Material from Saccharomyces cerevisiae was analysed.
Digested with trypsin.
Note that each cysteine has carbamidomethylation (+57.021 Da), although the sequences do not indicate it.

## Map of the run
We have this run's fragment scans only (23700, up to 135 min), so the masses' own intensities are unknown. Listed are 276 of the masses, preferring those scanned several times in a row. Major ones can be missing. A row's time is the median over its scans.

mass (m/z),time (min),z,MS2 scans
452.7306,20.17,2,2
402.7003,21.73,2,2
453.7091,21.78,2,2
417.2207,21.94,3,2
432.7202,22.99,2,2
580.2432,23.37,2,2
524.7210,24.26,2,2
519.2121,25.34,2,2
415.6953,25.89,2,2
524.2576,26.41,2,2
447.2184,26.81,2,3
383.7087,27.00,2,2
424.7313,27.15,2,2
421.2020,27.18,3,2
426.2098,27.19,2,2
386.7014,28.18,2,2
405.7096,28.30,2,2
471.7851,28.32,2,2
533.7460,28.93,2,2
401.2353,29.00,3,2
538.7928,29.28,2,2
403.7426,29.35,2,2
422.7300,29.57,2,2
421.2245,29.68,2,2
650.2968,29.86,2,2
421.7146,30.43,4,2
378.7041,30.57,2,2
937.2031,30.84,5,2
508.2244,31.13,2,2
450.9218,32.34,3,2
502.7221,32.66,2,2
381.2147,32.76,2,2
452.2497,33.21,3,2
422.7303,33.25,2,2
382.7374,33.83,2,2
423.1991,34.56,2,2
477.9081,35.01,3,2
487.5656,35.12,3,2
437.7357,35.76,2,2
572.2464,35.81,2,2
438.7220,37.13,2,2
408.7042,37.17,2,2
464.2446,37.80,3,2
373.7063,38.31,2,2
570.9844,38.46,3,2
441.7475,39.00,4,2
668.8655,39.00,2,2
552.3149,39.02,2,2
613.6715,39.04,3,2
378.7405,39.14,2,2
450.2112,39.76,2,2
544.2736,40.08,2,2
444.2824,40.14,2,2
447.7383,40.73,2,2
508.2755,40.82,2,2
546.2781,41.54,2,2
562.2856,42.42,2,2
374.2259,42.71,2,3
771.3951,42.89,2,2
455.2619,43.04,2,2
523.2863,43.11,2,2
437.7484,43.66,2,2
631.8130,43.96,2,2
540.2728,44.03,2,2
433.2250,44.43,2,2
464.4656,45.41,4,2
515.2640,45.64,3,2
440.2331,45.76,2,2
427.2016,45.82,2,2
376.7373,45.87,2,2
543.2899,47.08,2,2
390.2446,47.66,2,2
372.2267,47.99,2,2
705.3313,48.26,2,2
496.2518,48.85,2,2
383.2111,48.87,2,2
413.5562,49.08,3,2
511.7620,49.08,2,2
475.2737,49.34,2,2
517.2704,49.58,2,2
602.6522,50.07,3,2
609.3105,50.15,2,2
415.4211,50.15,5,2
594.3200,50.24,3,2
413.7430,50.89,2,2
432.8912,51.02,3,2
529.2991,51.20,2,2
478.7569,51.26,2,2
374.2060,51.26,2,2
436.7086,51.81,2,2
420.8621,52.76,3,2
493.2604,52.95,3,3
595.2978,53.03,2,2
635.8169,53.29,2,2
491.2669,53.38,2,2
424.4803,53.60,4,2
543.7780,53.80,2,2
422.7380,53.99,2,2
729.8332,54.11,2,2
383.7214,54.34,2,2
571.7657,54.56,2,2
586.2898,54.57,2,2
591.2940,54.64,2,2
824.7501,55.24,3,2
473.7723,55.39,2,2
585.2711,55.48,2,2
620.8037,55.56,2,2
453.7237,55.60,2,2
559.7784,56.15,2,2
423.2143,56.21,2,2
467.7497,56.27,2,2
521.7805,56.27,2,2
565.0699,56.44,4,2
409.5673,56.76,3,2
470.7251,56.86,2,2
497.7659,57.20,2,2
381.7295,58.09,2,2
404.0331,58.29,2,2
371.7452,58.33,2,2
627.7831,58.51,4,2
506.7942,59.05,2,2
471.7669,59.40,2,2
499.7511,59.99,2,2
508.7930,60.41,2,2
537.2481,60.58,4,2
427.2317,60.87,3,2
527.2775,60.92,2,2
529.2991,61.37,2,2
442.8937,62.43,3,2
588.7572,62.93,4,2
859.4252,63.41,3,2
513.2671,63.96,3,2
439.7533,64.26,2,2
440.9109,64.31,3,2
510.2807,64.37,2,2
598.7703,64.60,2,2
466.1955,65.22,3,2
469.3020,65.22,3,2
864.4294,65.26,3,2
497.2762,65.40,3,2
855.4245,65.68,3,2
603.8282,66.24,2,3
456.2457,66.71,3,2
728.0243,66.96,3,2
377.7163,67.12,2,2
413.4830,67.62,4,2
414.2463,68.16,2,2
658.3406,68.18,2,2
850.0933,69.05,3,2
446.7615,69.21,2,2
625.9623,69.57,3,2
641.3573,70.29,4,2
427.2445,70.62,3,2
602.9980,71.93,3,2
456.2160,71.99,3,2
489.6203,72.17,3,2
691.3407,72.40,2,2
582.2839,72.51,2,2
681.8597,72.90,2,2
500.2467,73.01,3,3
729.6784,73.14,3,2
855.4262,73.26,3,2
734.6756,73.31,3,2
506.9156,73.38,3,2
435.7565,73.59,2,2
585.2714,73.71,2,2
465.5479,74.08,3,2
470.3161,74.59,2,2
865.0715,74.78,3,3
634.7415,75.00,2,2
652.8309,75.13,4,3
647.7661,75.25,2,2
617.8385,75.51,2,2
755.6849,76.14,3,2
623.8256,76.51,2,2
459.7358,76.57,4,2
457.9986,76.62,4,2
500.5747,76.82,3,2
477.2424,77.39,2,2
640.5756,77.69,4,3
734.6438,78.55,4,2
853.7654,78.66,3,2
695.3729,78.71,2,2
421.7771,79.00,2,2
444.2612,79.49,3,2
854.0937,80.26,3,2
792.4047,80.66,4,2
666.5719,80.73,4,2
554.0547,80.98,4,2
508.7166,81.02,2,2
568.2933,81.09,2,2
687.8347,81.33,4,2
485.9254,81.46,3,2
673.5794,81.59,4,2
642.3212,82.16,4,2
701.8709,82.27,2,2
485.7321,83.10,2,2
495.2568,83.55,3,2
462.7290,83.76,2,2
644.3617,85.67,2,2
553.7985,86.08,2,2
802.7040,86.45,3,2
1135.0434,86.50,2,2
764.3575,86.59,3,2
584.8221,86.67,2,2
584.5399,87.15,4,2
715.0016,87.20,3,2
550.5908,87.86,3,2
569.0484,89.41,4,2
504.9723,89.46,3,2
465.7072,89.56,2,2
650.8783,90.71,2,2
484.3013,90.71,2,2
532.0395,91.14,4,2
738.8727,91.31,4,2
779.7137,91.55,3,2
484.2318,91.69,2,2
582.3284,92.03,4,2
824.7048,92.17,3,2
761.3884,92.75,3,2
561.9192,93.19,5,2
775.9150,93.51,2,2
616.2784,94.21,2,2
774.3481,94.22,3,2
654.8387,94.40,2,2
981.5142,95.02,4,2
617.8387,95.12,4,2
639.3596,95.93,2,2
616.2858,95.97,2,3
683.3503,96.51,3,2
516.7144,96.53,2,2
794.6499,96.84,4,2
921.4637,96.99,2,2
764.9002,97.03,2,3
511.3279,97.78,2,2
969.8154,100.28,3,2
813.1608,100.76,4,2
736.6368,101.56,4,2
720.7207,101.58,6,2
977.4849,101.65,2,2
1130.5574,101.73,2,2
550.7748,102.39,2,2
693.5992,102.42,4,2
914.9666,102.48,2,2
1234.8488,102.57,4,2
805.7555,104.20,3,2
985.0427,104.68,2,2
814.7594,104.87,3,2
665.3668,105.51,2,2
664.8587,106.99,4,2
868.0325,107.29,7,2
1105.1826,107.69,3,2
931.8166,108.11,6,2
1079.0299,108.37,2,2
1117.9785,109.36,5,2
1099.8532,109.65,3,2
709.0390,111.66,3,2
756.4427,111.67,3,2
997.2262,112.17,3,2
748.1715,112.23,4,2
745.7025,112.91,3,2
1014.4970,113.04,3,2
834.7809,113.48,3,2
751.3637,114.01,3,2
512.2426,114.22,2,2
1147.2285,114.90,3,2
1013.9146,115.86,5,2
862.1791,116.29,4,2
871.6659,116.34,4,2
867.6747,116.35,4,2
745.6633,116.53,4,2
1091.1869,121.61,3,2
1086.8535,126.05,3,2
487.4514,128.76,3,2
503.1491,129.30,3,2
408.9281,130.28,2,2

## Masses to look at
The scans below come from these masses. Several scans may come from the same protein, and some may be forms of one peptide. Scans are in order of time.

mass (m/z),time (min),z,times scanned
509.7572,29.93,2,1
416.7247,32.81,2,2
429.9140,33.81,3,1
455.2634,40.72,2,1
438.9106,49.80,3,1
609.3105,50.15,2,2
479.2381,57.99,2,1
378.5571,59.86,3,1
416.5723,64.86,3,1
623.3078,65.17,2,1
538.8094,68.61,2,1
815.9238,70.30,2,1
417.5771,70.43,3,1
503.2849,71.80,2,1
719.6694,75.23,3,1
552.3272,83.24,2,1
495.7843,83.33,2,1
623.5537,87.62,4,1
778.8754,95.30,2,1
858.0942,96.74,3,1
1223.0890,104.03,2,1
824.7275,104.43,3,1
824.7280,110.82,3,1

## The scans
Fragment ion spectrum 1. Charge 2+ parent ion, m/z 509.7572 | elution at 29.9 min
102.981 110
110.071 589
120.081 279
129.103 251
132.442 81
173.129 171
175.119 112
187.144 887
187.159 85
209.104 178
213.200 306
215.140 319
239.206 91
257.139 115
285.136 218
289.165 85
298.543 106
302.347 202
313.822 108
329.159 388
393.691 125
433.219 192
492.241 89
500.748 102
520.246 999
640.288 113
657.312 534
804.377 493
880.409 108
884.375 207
Explained peaks: 175.12 -> y1 +R, 433.22 -> y4 +GNS, 520.25 -> y5 +S, 657.31 -> y6 +H, 329.16 -> y6^2, 804.38 -> y7 +F, 215.14 -> b2 +TL, 640.29 -> y6-NH3, 393.69 -> y7-H2O^2, 187.14 -> a2, 500.75 -> p-H2O^2, 257.14 -> int FH-CO, 285.14 -> int FH, 110.07 -> Imm-H, 120.08 -> Imm-F
ID: TLFHSGNSR, probability 99%
Protein: Uncharacterized protein YNR040W (YNR040W, P53736)

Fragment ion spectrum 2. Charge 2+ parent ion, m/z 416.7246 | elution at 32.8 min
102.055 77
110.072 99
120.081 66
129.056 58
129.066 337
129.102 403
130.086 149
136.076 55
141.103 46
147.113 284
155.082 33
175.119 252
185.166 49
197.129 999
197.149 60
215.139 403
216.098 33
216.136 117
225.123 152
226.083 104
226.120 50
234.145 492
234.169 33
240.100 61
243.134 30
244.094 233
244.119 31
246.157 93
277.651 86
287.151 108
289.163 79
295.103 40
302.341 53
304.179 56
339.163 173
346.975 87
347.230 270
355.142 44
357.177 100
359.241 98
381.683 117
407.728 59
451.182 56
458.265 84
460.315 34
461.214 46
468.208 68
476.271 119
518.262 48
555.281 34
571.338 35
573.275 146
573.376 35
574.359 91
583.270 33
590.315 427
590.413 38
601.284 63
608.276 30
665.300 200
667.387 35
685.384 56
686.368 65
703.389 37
Explained peaks: 147.11 -> y1 +K, 234.15 -> y2 +S, 347.23 -> y3 +L, 476.27 -> y4 +E, 590.32 -> y5 +N, 243.13 -> b2 +EI, 357.18 -> b3 +N, 129.10 -> y1-H2O, 130.09 -> y1-NH3, 216.14 -> y2-H2O, 458.27 -> y4-H2O, 685.38 -> y6-H2O, 686.37 -> y6-NH3, 225.12 -> b2-H2O, 339.16 -> b3-H2O, 468.21 -> b4-H2O, 102.06 -> a1, 215.14 -> a2, 216.10 -> int NE-CO, 226.08 -> int NE-H2O, 244.09 -> int NE
ID: EINELSK, probability 99%
Protein: Uncharacterized protein YNR040W (YNR040W, P53736)

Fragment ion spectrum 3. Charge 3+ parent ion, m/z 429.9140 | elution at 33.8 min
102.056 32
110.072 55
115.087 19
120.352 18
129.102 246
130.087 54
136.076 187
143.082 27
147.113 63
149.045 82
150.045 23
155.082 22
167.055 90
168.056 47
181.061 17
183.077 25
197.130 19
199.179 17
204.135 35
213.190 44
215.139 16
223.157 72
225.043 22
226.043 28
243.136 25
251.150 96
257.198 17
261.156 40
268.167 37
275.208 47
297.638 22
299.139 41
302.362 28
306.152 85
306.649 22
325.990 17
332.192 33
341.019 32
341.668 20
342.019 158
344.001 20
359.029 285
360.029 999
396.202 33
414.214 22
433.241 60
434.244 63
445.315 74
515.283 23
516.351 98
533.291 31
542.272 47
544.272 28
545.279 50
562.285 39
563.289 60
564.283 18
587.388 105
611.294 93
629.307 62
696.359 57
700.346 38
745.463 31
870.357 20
Explained peaks: 147.11 -> y1 +K, 275.21 -> y2 +K, 445.32 -> y4 +GL, 516.35 -> y5 +A, 587.39 -> y6 +A, 745.46 -> y8 +SA, 251.15 -> b2 +HI, 414.21 -> b3 +Y, 542.27 -> b4 +Q, 629.31 -> b5 +S, 700.35 -> b6 +A, 129.10 -> y1-H2O, 130.09 -> y1-NH3, 257.20 -> y2-H2O, 396.20 -> b3-H2O, 611.29 -> b5-H2O, 306.15 -> b5-H2O^2, 341.67 -> b6-H2O^2, 110.07 -> Imm-H, 136.08 -> Imm-Y
ID: HIYQSAAAGLKK picked at isotope +1, probability 99%
Protein: Potassium-activated aldehyde dehydrogenase, mitochondrial (ALD4, P46367)

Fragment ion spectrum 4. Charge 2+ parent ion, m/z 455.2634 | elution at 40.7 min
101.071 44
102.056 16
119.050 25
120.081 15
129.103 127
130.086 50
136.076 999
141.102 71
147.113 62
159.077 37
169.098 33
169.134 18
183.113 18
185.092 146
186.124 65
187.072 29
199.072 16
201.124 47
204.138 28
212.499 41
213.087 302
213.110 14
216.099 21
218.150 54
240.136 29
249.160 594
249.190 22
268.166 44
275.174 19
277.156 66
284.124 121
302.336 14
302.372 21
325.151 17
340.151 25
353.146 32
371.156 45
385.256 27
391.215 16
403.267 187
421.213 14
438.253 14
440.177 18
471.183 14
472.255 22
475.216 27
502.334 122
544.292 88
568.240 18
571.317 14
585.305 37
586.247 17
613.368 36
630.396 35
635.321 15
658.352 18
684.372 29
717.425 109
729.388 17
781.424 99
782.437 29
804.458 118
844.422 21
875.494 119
Explained peaks: 147.11 -> y1 +K, 585.31 -> y4 +FQY, 684.37 -> y5 +V, 781.42 -> y6 +P, 391.22 -> y6^2, 129.10 -> y1-H2O, 130.09 -> y1-NH3, 421.21 -> y3-NH3, 472.26 -> int PVFQ, 635.32 -> int PVFQY, 101.07 -> Imm-Q, 120.08 -> Imm-F, 136.08 -> Imm-Y
ID: KPVFQYK, probability 95%
Protein: Uncharacterized protein YNR040W (YNR040W, P53736)

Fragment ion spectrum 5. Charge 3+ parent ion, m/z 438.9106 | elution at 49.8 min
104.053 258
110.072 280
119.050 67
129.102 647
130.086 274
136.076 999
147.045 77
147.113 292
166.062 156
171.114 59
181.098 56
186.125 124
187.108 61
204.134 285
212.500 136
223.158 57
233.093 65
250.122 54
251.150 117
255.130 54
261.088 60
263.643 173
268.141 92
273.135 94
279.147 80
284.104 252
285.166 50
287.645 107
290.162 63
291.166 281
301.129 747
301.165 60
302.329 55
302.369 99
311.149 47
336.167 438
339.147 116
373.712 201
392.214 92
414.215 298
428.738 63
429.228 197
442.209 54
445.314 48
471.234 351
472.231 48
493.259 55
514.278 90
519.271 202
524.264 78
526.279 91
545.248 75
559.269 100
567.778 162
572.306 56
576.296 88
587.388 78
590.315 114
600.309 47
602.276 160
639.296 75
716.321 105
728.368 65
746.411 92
Explained peaks: 147.11 -> y1 +K, 445.31 -> y4 +GLK, 223.16 -> y4^2, 587.39 -> y6 +AA, 166.06 -> b1 +[Formyl]-H, 279.15 -> b2 +I, 442.21 -> b3 +Y, 129.10 -> y1-H2O, 130.09 -> y1-NH3, 576.30 -> b11-NH3^2, 251.15 -> a2, 414.22 -> a3, 110.07 -> Imm-H, 136.08 -> Imm-Y
ID: [Formyl]-HIYQSAAAGLKK, probability 45% or HIYQS[Formyl]AAAGLKK, probability 10% or another sequence or form, probability 45%
The peaks do not settle the modification site.
Protein: Potassium-activated aldehyde dehydrogenase, mitochondrial (ALD4, P46367), if the peptide is right

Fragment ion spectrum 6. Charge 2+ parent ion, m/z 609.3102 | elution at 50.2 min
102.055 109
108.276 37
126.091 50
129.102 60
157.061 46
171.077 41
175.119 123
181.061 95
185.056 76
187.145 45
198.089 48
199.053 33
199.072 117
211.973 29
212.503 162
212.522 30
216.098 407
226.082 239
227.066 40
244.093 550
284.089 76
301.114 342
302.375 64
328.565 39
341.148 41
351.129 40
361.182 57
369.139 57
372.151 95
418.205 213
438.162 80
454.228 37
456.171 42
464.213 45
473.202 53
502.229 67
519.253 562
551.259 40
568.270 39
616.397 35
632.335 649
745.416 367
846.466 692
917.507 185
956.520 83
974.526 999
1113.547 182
Explained peaks: 175.12 -> y1 +R, 361.18 -> y3 +GE, 418.21 -> y4 +G, 519.25 -> y5 +T, 632.34 -> y6 +I, 745.42 -> y7 +L, 846.47 -> y8 +T, 917.51 -> y9 +A, 974.53 -> y10 +G, 244.09 -> b2 +NE, 301.11 -> b3 +G, 372.15 -> b4 +A, 473.20 -> b5 +T, 502.23 -> y5-NH3, 956.52 -> y10-H2O, 226.08 -> b2-H2O, 227.07 -> b2-NH3, 284.09 -> b3-NH3, 456.17 -> b5-NH3, 568.27 -> b6-H2O, 216.10 -> a2, 102.06 -> Imm-E
ID: NEGATLITGGER, probability 99%
Protein: Potassium-activated aldehyde dehydrogenase, mitochondrial (ALD4, P46367)

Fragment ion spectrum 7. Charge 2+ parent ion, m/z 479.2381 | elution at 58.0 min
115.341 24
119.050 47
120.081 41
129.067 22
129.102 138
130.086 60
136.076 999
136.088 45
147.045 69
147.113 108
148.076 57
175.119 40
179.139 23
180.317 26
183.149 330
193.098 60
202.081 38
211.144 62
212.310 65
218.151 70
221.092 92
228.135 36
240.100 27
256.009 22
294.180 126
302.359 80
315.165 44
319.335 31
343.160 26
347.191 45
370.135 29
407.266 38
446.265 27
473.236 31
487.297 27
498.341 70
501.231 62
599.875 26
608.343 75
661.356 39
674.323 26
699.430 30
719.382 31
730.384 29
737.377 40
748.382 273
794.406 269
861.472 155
Explained peaks: 147.11 -> y1 +K, 294.18 -> y2 +F, 407.27 -> y3 +I, 608.34 -> y5 +SN, 737.38 -> y6 +E, 794.41 -> y7 +G, 221.09 -> b2 +YG, 129.10 -> y1-H2O, 130.09 -> y1-NH3, 193.10 -> a2, 202.08 -> int SN, 228.14 -> int NI, 315.17 -> int SNI, 120.08 -> Imm-F, 136.08 -> Imm-Y
ID: YGESNIFK, probability 99%
Protein: Large ribosomal subunit protein bL28m (MRPL24, P36525)

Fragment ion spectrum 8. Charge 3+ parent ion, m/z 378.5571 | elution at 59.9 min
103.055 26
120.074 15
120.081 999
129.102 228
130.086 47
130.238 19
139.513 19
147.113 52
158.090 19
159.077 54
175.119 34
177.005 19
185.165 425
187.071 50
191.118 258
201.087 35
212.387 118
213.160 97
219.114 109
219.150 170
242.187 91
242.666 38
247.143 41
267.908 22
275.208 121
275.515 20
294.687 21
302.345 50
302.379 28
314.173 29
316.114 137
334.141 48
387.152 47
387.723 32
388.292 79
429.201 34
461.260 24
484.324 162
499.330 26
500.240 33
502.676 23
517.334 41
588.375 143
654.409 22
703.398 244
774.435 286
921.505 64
Explained peaks: 147.11 -> y1 +K, 275.21 -> y2 +K, 388.29 -> y3 +L, 517.33 -> y4 +E, 588.38 -> y5 +A, 294.69 -> y5^2, 703.40 -> y6 +D, 774.44 -> y7 +A, 387.72 -> y7^2, 921.51 -> y8 +F, 461.26 -> y8^2, 213.16 -> b2 +IV, 129.10 -> y1-H2O, 130.09 -> y1-NH3, 185.17 -> a2, 159.08 -> int AD-CO, 187.07 -> int AD, 191.12 -> int FA-CO, 201.09 -> int AE, 219.11 -> int FA, 219.15 -> int VF-CO, 242.19 -> int LK, 247.14 -> int VF, 314.17 -> int AEL, 316.11 -> int DAE, 334.14 -> int FAD, 387.15 -> int ADAE, 429.20 -> int DAEL, 120.08 -> Imm-F
ID: IVFADAELKK, probability 99%
Protein: Potassium-activated aldehyde dehydrogenase, mitochondrial (ALD4, P46367)

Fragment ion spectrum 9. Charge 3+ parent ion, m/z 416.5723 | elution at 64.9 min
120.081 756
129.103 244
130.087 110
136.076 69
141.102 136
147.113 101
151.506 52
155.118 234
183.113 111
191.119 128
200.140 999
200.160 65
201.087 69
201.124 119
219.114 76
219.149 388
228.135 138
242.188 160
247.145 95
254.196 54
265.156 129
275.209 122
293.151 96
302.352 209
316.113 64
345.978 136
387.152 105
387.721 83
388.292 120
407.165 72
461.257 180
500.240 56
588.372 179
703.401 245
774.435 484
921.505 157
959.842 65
Compared with scan 8, the neutral mass is about 114.05 Da heavier. The peaks in common include that scan's y2, y3, y5, y6, y7, y7^2, y8 and y8^2.
Explained peaks: 147.11 -> y1 +K, 275.21 -> y2 +K, 388.29 -> y3 +L, 588.37 -> y5 +AE, 703.40 -> y6 +D, 774.44 -> y7 +A, 387.72 -> y7^2, 921.51 -> y8 +F, 461.26 -> y8^2, 228.14 -> b2 +NI, 129.10 -> y1-H2O, 130.09 -> y1-NH3, 200.14 -> a2, 191.12 -> int FA-CO, 201.09 -> int AE, 219.11 -> int FA, 219.15 -> int VF-CO, 242.19 -> int LK, 247.15 -> int VF, 316.11 -> int DAE, 387.15 -> int ADAE, 120.08 -> Imm-F
ID: NIVFADAELKK, probability 99%
Protein: Potassium-activated aldehyde dehydrogenase, mitochondrial (ALD4, P46367)

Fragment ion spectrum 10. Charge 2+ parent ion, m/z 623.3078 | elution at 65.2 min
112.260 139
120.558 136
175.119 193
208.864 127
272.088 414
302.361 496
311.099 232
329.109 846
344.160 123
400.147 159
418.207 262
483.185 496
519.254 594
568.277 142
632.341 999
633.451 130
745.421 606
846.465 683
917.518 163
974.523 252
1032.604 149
Relative to scan 6, the neutral mass is about 28.00 Da heavier. Shared peaks include that scan's y1, y4, y5, y6, y7, y8, y9 and y10. Shifted by that mass: that scan's b2 to 272.09, b3 to 329.11, b4 to 400.15.
Explained peaks: 175.12 -> y1 +R, 418.21 -> y4 +GGE, 519.25 -> y5 +T, 632.34 -> y6 +I, 745.42 -> y7 +L, 846.47 -> y8 +T, 917.52 -> y9 +A, 974.52 -> y10 +G, 272.09 -> b2 +[Formyl]-NE, 329.11 -> b3 +G, 400.15 -> b4 +A, 344.16 -> y3-NH3, 311.10 -> b3-H2O, 483.19 -> b5-H2O
ID: [Formyl]-NEGATLITGGER, probability 90%
Protein: Potassium-activated aldehyde dehydrogenase, mitochondrial (ALD4, P46367)

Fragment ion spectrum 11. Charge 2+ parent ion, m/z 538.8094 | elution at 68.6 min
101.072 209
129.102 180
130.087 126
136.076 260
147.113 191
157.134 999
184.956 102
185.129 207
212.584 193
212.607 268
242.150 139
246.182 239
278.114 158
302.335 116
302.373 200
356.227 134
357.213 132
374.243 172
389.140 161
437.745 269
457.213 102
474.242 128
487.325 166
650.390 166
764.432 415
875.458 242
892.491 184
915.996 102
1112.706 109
Explained peaks: 147.11 -> y1 +K, 246.18 -> y2 +V, 374.24 -> y3 +Q, 487.33 -> y4 +L, 650.39 -> y5 +Y, 764.43 -> y6 +N, 892.49 -> y7 +Q, 185.13 -> b2 +AL, 129.10 -> y1-H2O, 130.09 -> y1-NH3, 356.23 -> y3-H2O, 357.21 -> y3-NH3, 875.46 -> y7-NH3, 157.13 -> a2, 242.15 -> int LQ, 278.11 -> int NY, 101.07 -> Imm-Q, 136.08 -> Imm-Y
ID: ALQNYLQVK, probability 99%
Protein: Potassium-activated aldehyde dehydrogenase, mitochondrial (ALD4, P46367)

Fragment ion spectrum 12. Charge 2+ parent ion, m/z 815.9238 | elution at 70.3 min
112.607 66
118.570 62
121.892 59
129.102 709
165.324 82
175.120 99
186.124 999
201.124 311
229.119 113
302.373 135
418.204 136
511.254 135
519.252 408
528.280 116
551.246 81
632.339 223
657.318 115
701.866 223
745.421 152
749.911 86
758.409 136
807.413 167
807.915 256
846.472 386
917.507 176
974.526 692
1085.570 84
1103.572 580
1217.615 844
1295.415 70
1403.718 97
Against scan 6, this peptide measures about 413.23 Da heavier. The peaks in common include that scan's y1, y4, y5, y6, y7, y8, y9 and y10. Moved by the same mass: that scan's b2 to 657.32 (b6 here).
Explained peaks: 175.12 -> y1 +R, 418.20 -> y4 +GGE, 519.25 -> y5 +T, 632.34 -> y6 +I, 745.42 -> y7 +L, 846.47 -> y8 +T, 917.51 -> y9 +A, 974.53 -> y10 +G, 1103.57 -> y11 +E, 1217.62 -> y12 +N, 701.87 -> y14^2 +GK, 758.41 -> y15^2 +I, 229.12 -> b2 +DI, 528.28 -> b5 +GKN, 657.32 -> b6 +E, 1085.57 -> y11-H2O, 511.25 -> b5-NH3, 201.12 -> a2, 807.41 -> p-NH3^2, 186.12 -> int GK, 807.92 -> p-NH3^2+i
ID: DIGKNEGATLITGGER, probability 99%
Protein: Potassium-activated aldehyde dehydrogenase, mitochondrial (ALD4, P46367)

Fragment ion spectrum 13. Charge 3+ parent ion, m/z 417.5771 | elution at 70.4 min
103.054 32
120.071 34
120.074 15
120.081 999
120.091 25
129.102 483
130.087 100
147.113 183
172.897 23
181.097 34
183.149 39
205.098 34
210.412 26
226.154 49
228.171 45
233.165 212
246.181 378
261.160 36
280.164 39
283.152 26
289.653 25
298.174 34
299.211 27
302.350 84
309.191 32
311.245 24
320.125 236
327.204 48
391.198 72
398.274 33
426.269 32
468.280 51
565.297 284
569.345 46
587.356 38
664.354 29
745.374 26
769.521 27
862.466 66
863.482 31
Explained peaks: 147.11 -> y1 +K, 246.18 -> y2 +V, 565.30 -> y5 +FGD, 283.15 -> y5^2, 862.47 -> y8 +PTV, 261.16 -> b2 +FI, 587.36 -> b5 +KPT, 129.10 -> y1-H2O, 130.09 -> y1-NH3, 228.17 -> y2-H2O, 569.35 -> b5-H2O, 233.17 -> a2, 205.10 -> int FG, 226.15 -> int KP, 280.16 -> int PTV-H2O, 298.17 -> int PTV, 309.19 -> int KPT-H2O, 320.13 -> int FGD, 327.20 -> int KPT, 426.27 -> int KPTV, 120.08 -> Imm-F
ID: FIKPTVFGDVK, probability 99%
Protein: Potassium-activated aldehyde dehydrogenase, mitochondrial (ALD4, P46367)

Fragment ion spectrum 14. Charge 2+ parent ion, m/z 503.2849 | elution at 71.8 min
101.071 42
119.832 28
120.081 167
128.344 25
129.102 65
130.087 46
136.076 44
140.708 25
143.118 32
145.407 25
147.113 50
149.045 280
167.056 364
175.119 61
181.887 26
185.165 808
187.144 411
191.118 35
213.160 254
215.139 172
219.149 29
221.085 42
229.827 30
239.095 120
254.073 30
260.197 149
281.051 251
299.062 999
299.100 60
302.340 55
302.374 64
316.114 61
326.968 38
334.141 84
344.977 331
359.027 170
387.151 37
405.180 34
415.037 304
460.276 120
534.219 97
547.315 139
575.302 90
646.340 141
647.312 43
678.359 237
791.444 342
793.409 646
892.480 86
Against scan 8, the neutral mass is about 128.09 Da lighter. Shared peaks include scan 8's b2 and y1. Shifted by that mass: that scan's y3 to 260.20 (y2 here), y5 to 460.28 (y4 here), y6 to 575.30 (y5 here), y7 to 646.34 (y6 here), y8 to 793.41 (y7 here).
Explained peaks: 147.11 -> y1 +K, 260.20 -> y2 +L, 460.28 -> y4 +AE, 575.30 -> y5 +D, 646.34 -> y6 +A, 793.41 -> y7 +F, 892.48 -> y8 +V, 213.16 -> b2 +IV, 129.10 -> y1-H2O, 130.09 -> y1-NH3, 185.17 -> a2, 316.11 -> int DAE, 334.14 -> int FAD, 387.15 -> int ADAE, 405.18 -> int FADA, 120.08 -> Imm-F
ID: IVFADAELK, probability 99%
Protein: Potassium-activated aldehyde dehydrogenase, mitochondrial (ALD4, P46367)

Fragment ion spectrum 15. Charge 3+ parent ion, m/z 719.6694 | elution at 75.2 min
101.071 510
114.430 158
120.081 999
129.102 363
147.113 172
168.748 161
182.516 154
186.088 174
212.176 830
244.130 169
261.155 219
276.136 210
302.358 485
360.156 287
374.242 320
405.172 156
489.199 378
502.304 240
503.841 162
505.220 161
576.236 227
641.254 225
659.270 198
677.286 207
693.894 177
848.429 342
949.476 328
Explained peaks: 147.11 -> y1 +K, 261.16 -> y2 +N, 374.24 -> y3 +L, 502.30 -> y4 +Q, 848.43 -> y7 +SQM, 949.48 -> y8 +T, 360.16 -> b3 +PFD, 489.20 -> b4 +E, 576.24 -> b5 +S, 677.29 -> b6 +T, 129.10 -> y1-H2O, 244.13 -> y2-NH3, 659.27 -> b6-H2O, 186.09 -> int QG, 276.14 -> int FQ, 101.07 -> Imm-Q, 120.08 -> Imm-F
ID: PFDESTFQGAQTSQMQLNK, probability 99%
Protein: Potassium-activated aldehyde dehydrogenase, mitochondrial (ALD4, P46367)

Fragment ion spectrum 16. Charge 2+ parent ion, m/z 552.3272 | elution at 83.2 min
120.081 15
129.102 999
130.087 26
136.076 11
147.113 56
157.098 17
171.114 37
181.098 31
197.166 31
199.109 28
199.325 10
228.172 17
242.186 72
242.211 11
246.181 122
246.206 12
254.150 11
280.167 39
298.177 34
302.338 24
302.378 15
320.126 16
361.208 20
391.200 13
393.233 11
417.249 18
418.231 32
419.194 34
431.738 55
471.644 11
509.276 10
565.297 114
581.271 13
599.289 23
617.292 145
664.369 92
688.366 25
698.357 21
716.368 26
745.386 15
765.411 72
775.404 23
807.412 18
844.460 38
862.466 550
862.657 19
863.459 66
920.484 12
Relative to scan 13, this peptide measures about 147.07 Da lighter. Recurring here: that scan's y1, y2, y5 and y8.
Explained peaks: 147.11 -> y1 +K, 246.18 -> y2 +V, 361.21 -> y3 +D, 418.23 -> y4 +G, 565.30 -> y5 +F, 664.37 -> y6 +V, 765.41 -> y7 +T, 862.47 -> y8 +P, 431.74 -> y8^2, 242.19 -> b2 +IK, 129.10 -> y1-H2O, 130.09 -> y1-NH3, 228.17 -> y2-H2O, 844.46 -> y8-H2O, 171.11 -> int PT-CO, 181.10 -> int PT-H2O, 199.11 -> int PT, 280.17 -> int PTV-H2O, 298.18 -> int PTV, 320.13 -> int FGD, 419.19 -> int VFGD, 617.29 -> int PTVFGD, 120.08 -> Imm-F
ID: IKPTVFGDVK, probability 99%
Protein: Potassium-activated aldehyde dehydrogenase, mitochondrial (ALD4, P46367)

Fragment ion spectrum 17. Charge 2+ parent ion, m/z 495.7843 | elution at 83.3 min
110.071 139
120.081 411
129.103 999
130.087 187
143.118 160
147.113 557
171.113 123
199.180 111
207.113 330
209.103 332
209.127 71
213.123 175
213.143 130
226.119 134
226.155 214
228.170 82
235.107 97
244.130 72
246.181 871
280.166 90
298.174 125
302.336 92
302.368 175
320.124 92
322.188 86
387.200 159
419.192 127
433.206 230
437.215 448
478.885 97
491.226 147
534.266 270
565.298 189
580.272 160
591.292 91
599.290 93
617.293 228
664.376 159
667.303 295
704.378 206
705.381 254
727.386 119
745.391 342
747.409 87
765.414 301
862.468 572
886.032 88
Compared with scan 16, this peptide measures about 113.09 Da lighter. Recurring here: that scan's y1, y2, y5, y7 and y8.
Explained peaks: 147.11 -> y1 +K, 246.18 -> y2 +V, 565.30 -> y5 +FGD, 765.41 -> y7 +TV, 862.47 -> y8 +P, 226.16 -> b2 +KP, 745.39 -> b7, 129.10 -> y1-H2O, 130.09 -> y1-NH3, 228.17 -> y2-H2O, 747.41 -> y7-H2O, 209.13 -> b2-NH3, 280.17 -> int PTV-H2O, 298.17 -> int PTV, 320.12 -> int FGD, 419.19 -> int VFGD, 617.29 -> int PTVFGD, 120.08 -> Imm-F
ID: KPTVFGDVK, probability 99%
Protein: Potassium-activated aldehyde dehydrogenase, mitochondrial (ALD4, P46367)

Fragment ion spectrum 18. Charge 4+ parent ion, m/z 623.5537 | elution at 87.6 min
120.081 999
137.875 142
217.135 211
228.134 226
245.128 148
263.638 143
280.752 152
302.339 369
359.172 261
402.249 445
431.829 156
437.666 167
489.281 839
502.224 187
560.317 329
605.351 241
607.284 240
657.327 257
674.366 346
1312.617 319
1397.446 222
Explained peaks: 402.25 -> y4, 489.28 -> y5 +S, 560.32 -> y6 +A, 674.37 -> y7 +N, 228.13 -> b2 +IN, 607.28 -> b10^2, 1312.62 -> b11 +V, 657.33 -> y7-NH3, 359.17 -> int PFGG, 120.08 -> Imm-F
ID: INTYNDFHHAVPFGGFNASGLGR, probability 90%
Protein: Potassium-activated aldehyde dehydrogenase, mitochondrial (ALD4, P46367)

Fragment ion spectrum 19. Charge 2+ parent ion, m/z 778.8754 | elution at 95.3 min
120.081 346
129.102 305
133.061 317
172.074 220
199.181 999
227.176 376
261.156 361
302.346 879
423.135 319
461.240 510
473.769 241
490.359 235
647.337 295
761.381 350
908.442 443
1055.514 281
Explained peaks: 261.16 -> y2 +NK, 461.24 -> y4 +AE, 647.34 -> y6 +SV, 761.38 -> y7 +N, 908.44 -> y8 +F, 1055.51 -> y9 +F, 227.18 -> b2 +IL, 129.10 -> y1-H2O, 199.18 -> a2, 423.14 -> int DCF, 120.08 -> Imm-F
ID: ILDCFFNSVAENK, probability 99%
Protein: Uncharacterized protein YNR040W (YNR040W, P53736)

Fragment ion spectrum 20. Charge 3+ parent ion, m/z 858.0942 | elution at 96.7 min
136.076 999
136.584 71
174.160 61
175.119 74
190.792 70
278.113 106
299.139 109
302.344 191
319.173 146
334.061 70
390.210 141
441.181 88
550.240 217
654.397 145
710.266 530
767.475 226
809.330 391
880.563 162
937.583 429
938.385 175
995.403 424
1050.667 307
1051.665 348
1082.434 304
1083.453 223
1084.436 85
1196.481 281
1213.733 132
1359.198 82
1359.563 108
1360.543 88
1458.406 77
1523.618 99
Explained peaks: 175.12 -> y1 +R, 319.17 -> y3 +GS, 390.21 -> y4 +A, 550.24 -> y5 +C, 710.27 -> y6 +C, 809.33 -> y7 +V, 938.39 -> y8 +E, 995.40 -> y9 +G, 1082.43 -> y10 +S, 1196.48 -> y11 +N, 654.40 -> b6, 767.48 -> b7 +I, 880.56 -> b8 +L, 937.58 -> b9 +G, 1050.67 -> b10 +I, 1213.73 -> b11 +Y, 278.11 -> int YN, 136.08 -> Imm-Y, 1051.67 -> b10+i
ID: KAVQNIILGIYYNSGEVCCAGSR, probability 99%
Protein: Potassium-activated aldehyde dehydrogenase, mitochondrial (ALD4, P46367)

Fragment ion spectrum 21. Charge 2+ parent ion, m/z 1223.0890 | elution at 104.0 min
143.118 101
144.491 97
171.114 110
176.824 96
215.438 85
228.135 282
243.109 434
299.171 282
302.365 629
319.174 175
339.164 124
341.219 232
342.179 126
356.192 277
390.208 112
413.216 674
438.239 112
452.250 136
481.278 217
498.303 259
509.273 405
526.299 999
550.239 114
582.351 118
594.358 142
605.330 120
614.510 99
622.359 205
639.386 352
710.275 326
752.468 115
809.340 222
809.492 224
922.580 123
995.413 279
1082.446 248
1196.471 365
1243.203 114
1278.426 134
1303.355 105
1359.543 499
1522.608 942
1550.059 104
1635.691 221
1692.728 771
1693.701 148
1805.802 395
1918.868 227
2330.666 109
Explained peaks: 319.17 -> y3 +GSR, 390.21 -> y4 +A, 550.24 -> y5 +C, 710.28 -> y6 +C, 809.34 -> y7 +V, 995.41 -> y9 +GE, 1082.45 -> y10 +S, 1196.47 -> y11 +N, 1359.54 -> y12 +Y, 1522.61 -> y13 +Y, 1635.69 -> y14 +I, 1692.73 -> y15 +G, 1805.80 -> y16 +L, 1918.87 -> y17 +I, 171.11 -> b2 +AV, 299.17 -> b3 +Q, 413.22 -> b4 +N, 526.30 -> b5 +I, 639.39 -> b6 +I, 752.47 -> b7 +L, 809.49 -> b8 +G, 922.58 -> b9 +I, 509.27 -> b5-NH3, 622.36 -> b6-NH3, 143.12 -> a2, 498.30 -> a5, 228.14 -> int VQ, 243.11 -> int QN, 341.22 -> int NII, 342.18 -> int VQN, 356.19 -> int QNI
ID: AVQNIILGIYYNSGEVCCAGSR picked at isotope +1, probability 99%
Protein: Potassium-activated aldehyde dehydrogenase, mitochondrial (ALD4, P46367)

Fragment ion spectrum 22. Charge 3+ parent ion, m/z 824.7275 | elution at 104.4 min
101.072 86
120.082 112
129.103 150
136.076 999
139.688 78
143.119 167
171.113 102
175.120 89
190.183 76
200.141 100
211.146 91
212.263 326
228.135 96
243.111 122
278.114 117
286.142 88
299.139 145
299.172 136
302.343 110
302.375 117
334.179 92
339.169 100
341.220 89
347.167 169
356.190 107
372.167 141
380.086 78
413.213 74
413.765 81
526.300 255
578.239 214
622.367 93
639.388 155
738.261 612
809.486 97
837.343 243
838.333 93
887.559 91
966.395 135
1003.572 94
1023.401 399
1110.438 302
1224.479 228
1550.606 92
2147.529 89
Explained peaks: 175.12 -> y1 +R, 347.17 -> y3 +GS[Formyl], 578.24 -> y5 +CA, 738.26 -> y6 +C, 837.34 -> y7 +V, 966.40 -> y8 +E, 1023.40 -> y9 +G, 1110.44 -> y10 +S, 1224.48 -> y11 +N, 1550.61 -> y13 +YY, 171.11 -> b2 +AV, 299.17 -> b3 +Q, 413.21 -> b4 +N, 526.30 -> b5 +I, 639.39 -> b6 +I, 809.49 -> b8 +LG, 622.37 -> b6-NH3, 143.12 -> a2, 200.14 -> int VQ-CO, 228.14 -> int VQ, 243.11 -> int QN, 278.11 -> int YN, 286.14 -> int GEV, 334.18 -> int GIY, 341.22 -> int NII, 101.07 -> Imm-Q, 136.08 -> Imm-Y
ID: AVQNIILGIYYNSGEVCCAGS[Formyl]R, probability 85% or another sequence or form, probability 15%
Protein: Potassium-activated aldehyde dehydrogenase, mitochondrial (ALD4, P46367)

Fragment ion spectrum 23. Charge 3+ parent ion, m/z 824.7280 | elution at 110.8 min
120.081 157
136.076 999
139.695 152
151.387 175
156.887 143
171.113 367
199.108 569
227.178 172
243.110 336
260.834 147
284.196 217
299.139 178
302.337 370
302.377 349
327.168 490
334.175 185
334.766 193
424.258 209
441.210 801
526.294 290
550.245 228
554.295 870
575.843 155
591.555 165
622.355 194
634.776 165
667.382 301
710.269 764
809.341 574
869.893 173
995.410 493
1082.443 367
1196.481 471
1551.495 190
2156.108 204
Against scan 20, this peptide measures about 100.10 Da lighter. The peaks in common include that scan's y5, y6, y7, y9, y10 and y11. Moved by the same mass: scan 20's b6 to 554.30 (b5 here), b7 to 667.38 (b6 here).
Explained peaks: 550.25 -> y5, 710.27 -> y6 +C, 809.34 -> y7 +V, 995.41 -> y9 +GE, 1082.44 -> y10 +S, 1196.48 -> y11 +N, 199.11 -> b2 +[Formyl]-AV, 327.17 -> b3 +Q, 441.21 -> b4 +N, 554.30 -> b5 +I, 667.38 -> b6 +I, 171.11 -> a2, 227.18 -> int II, 243.11 -> int QN, 284.20 -> int ILG, 334.18 -> int GIY, 136.08 -> Imm-Y
ID: [Formyl]-AVQNIILGIYYNSGEVCCAGSR, probability 90%
Protein: Potassium-activated aldehyde dehydrogenase, mitochondrial (ALD4, P46367)

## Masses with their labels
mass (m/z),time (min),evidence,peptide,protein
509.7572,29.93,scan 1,TLFHSGNSR,YNR040W
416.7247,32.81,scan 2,EINELSK,YNR040W
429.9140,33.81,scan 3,HIYQSAAAGLKK picked at isotope +1,ALD4
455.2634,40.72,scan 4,KPVFQYK,YNR040W
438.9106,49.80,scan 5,[Formyl]-HIYQSAAAGLKK (only a guess),"ALD4, if the peptide is right"
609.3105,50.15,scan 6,NEGATLITGGER,ALD4
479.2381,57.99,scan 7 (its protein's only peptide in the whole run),YGESNIFK,MRPL24 (rests on one peptide)
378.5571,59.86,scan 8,IVFADAELKK,ALD4
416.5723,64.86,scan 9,NIVFADAELKK,ALD4
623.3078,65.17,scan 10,[Formyl]-NEGATLITGGER,ALD4
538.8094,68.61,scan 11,ALQNYLQVK,ALD4
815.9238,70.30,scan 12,DIGKNEGATLITGGER,ALD4
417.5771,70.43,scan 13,FIKPTVFGDVK,ALD4
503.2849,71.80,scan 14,IVFADAELK,ALD4
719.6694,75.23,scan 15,PFDESTFQGAQTSQMQLNK,ALD4
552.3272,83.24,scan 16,IKPTVFGDVK,ALD4
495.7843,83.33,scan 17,KPTVFGDVK,ALD4
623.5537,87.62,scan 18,INTYNDFHHAVPFGGFNASGLGR,ALD4
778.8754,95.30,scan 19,ILDCFFNSVAENK,YNR040W
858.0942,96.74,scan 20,KAVQNIILGIYYNSGEVCCAGSR,ALD4
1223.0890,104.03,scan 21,AVQNIILGIYYNSGEVCCAGSR picked at isotope +1,ALD4
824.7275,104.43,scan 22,AVQNIILGIYYNSGEVCCAGS[Formyl]R,ALD4
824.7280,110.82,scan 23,[Formyl]-AVQNIILGIYYNSGEVCCAGSR,ALD4

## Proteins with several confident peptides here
- Scans 1, 2, 4 and 19: 4 peptides of Uncharacterized protein YNR040W (YNR040W, P53736). These scans cover residues 31-37, 149-155, 208-220 and 238-246 of its 256 residues.
- Scans 3, 6, 8, 9, 10, 11, 12, 13, 14, 15, 16, 17, 18, 20, 21, 22 and 23: 14 peptides of Potassium-activated aldehyde dehydrogenase, mitochondrial (ALD4, P46367). These scans cover residues 275-286, 297-329, 356-374, 380-395, 402-412, 475-497 and 503-511 of its 519 residues. Scan 5 may belong here too.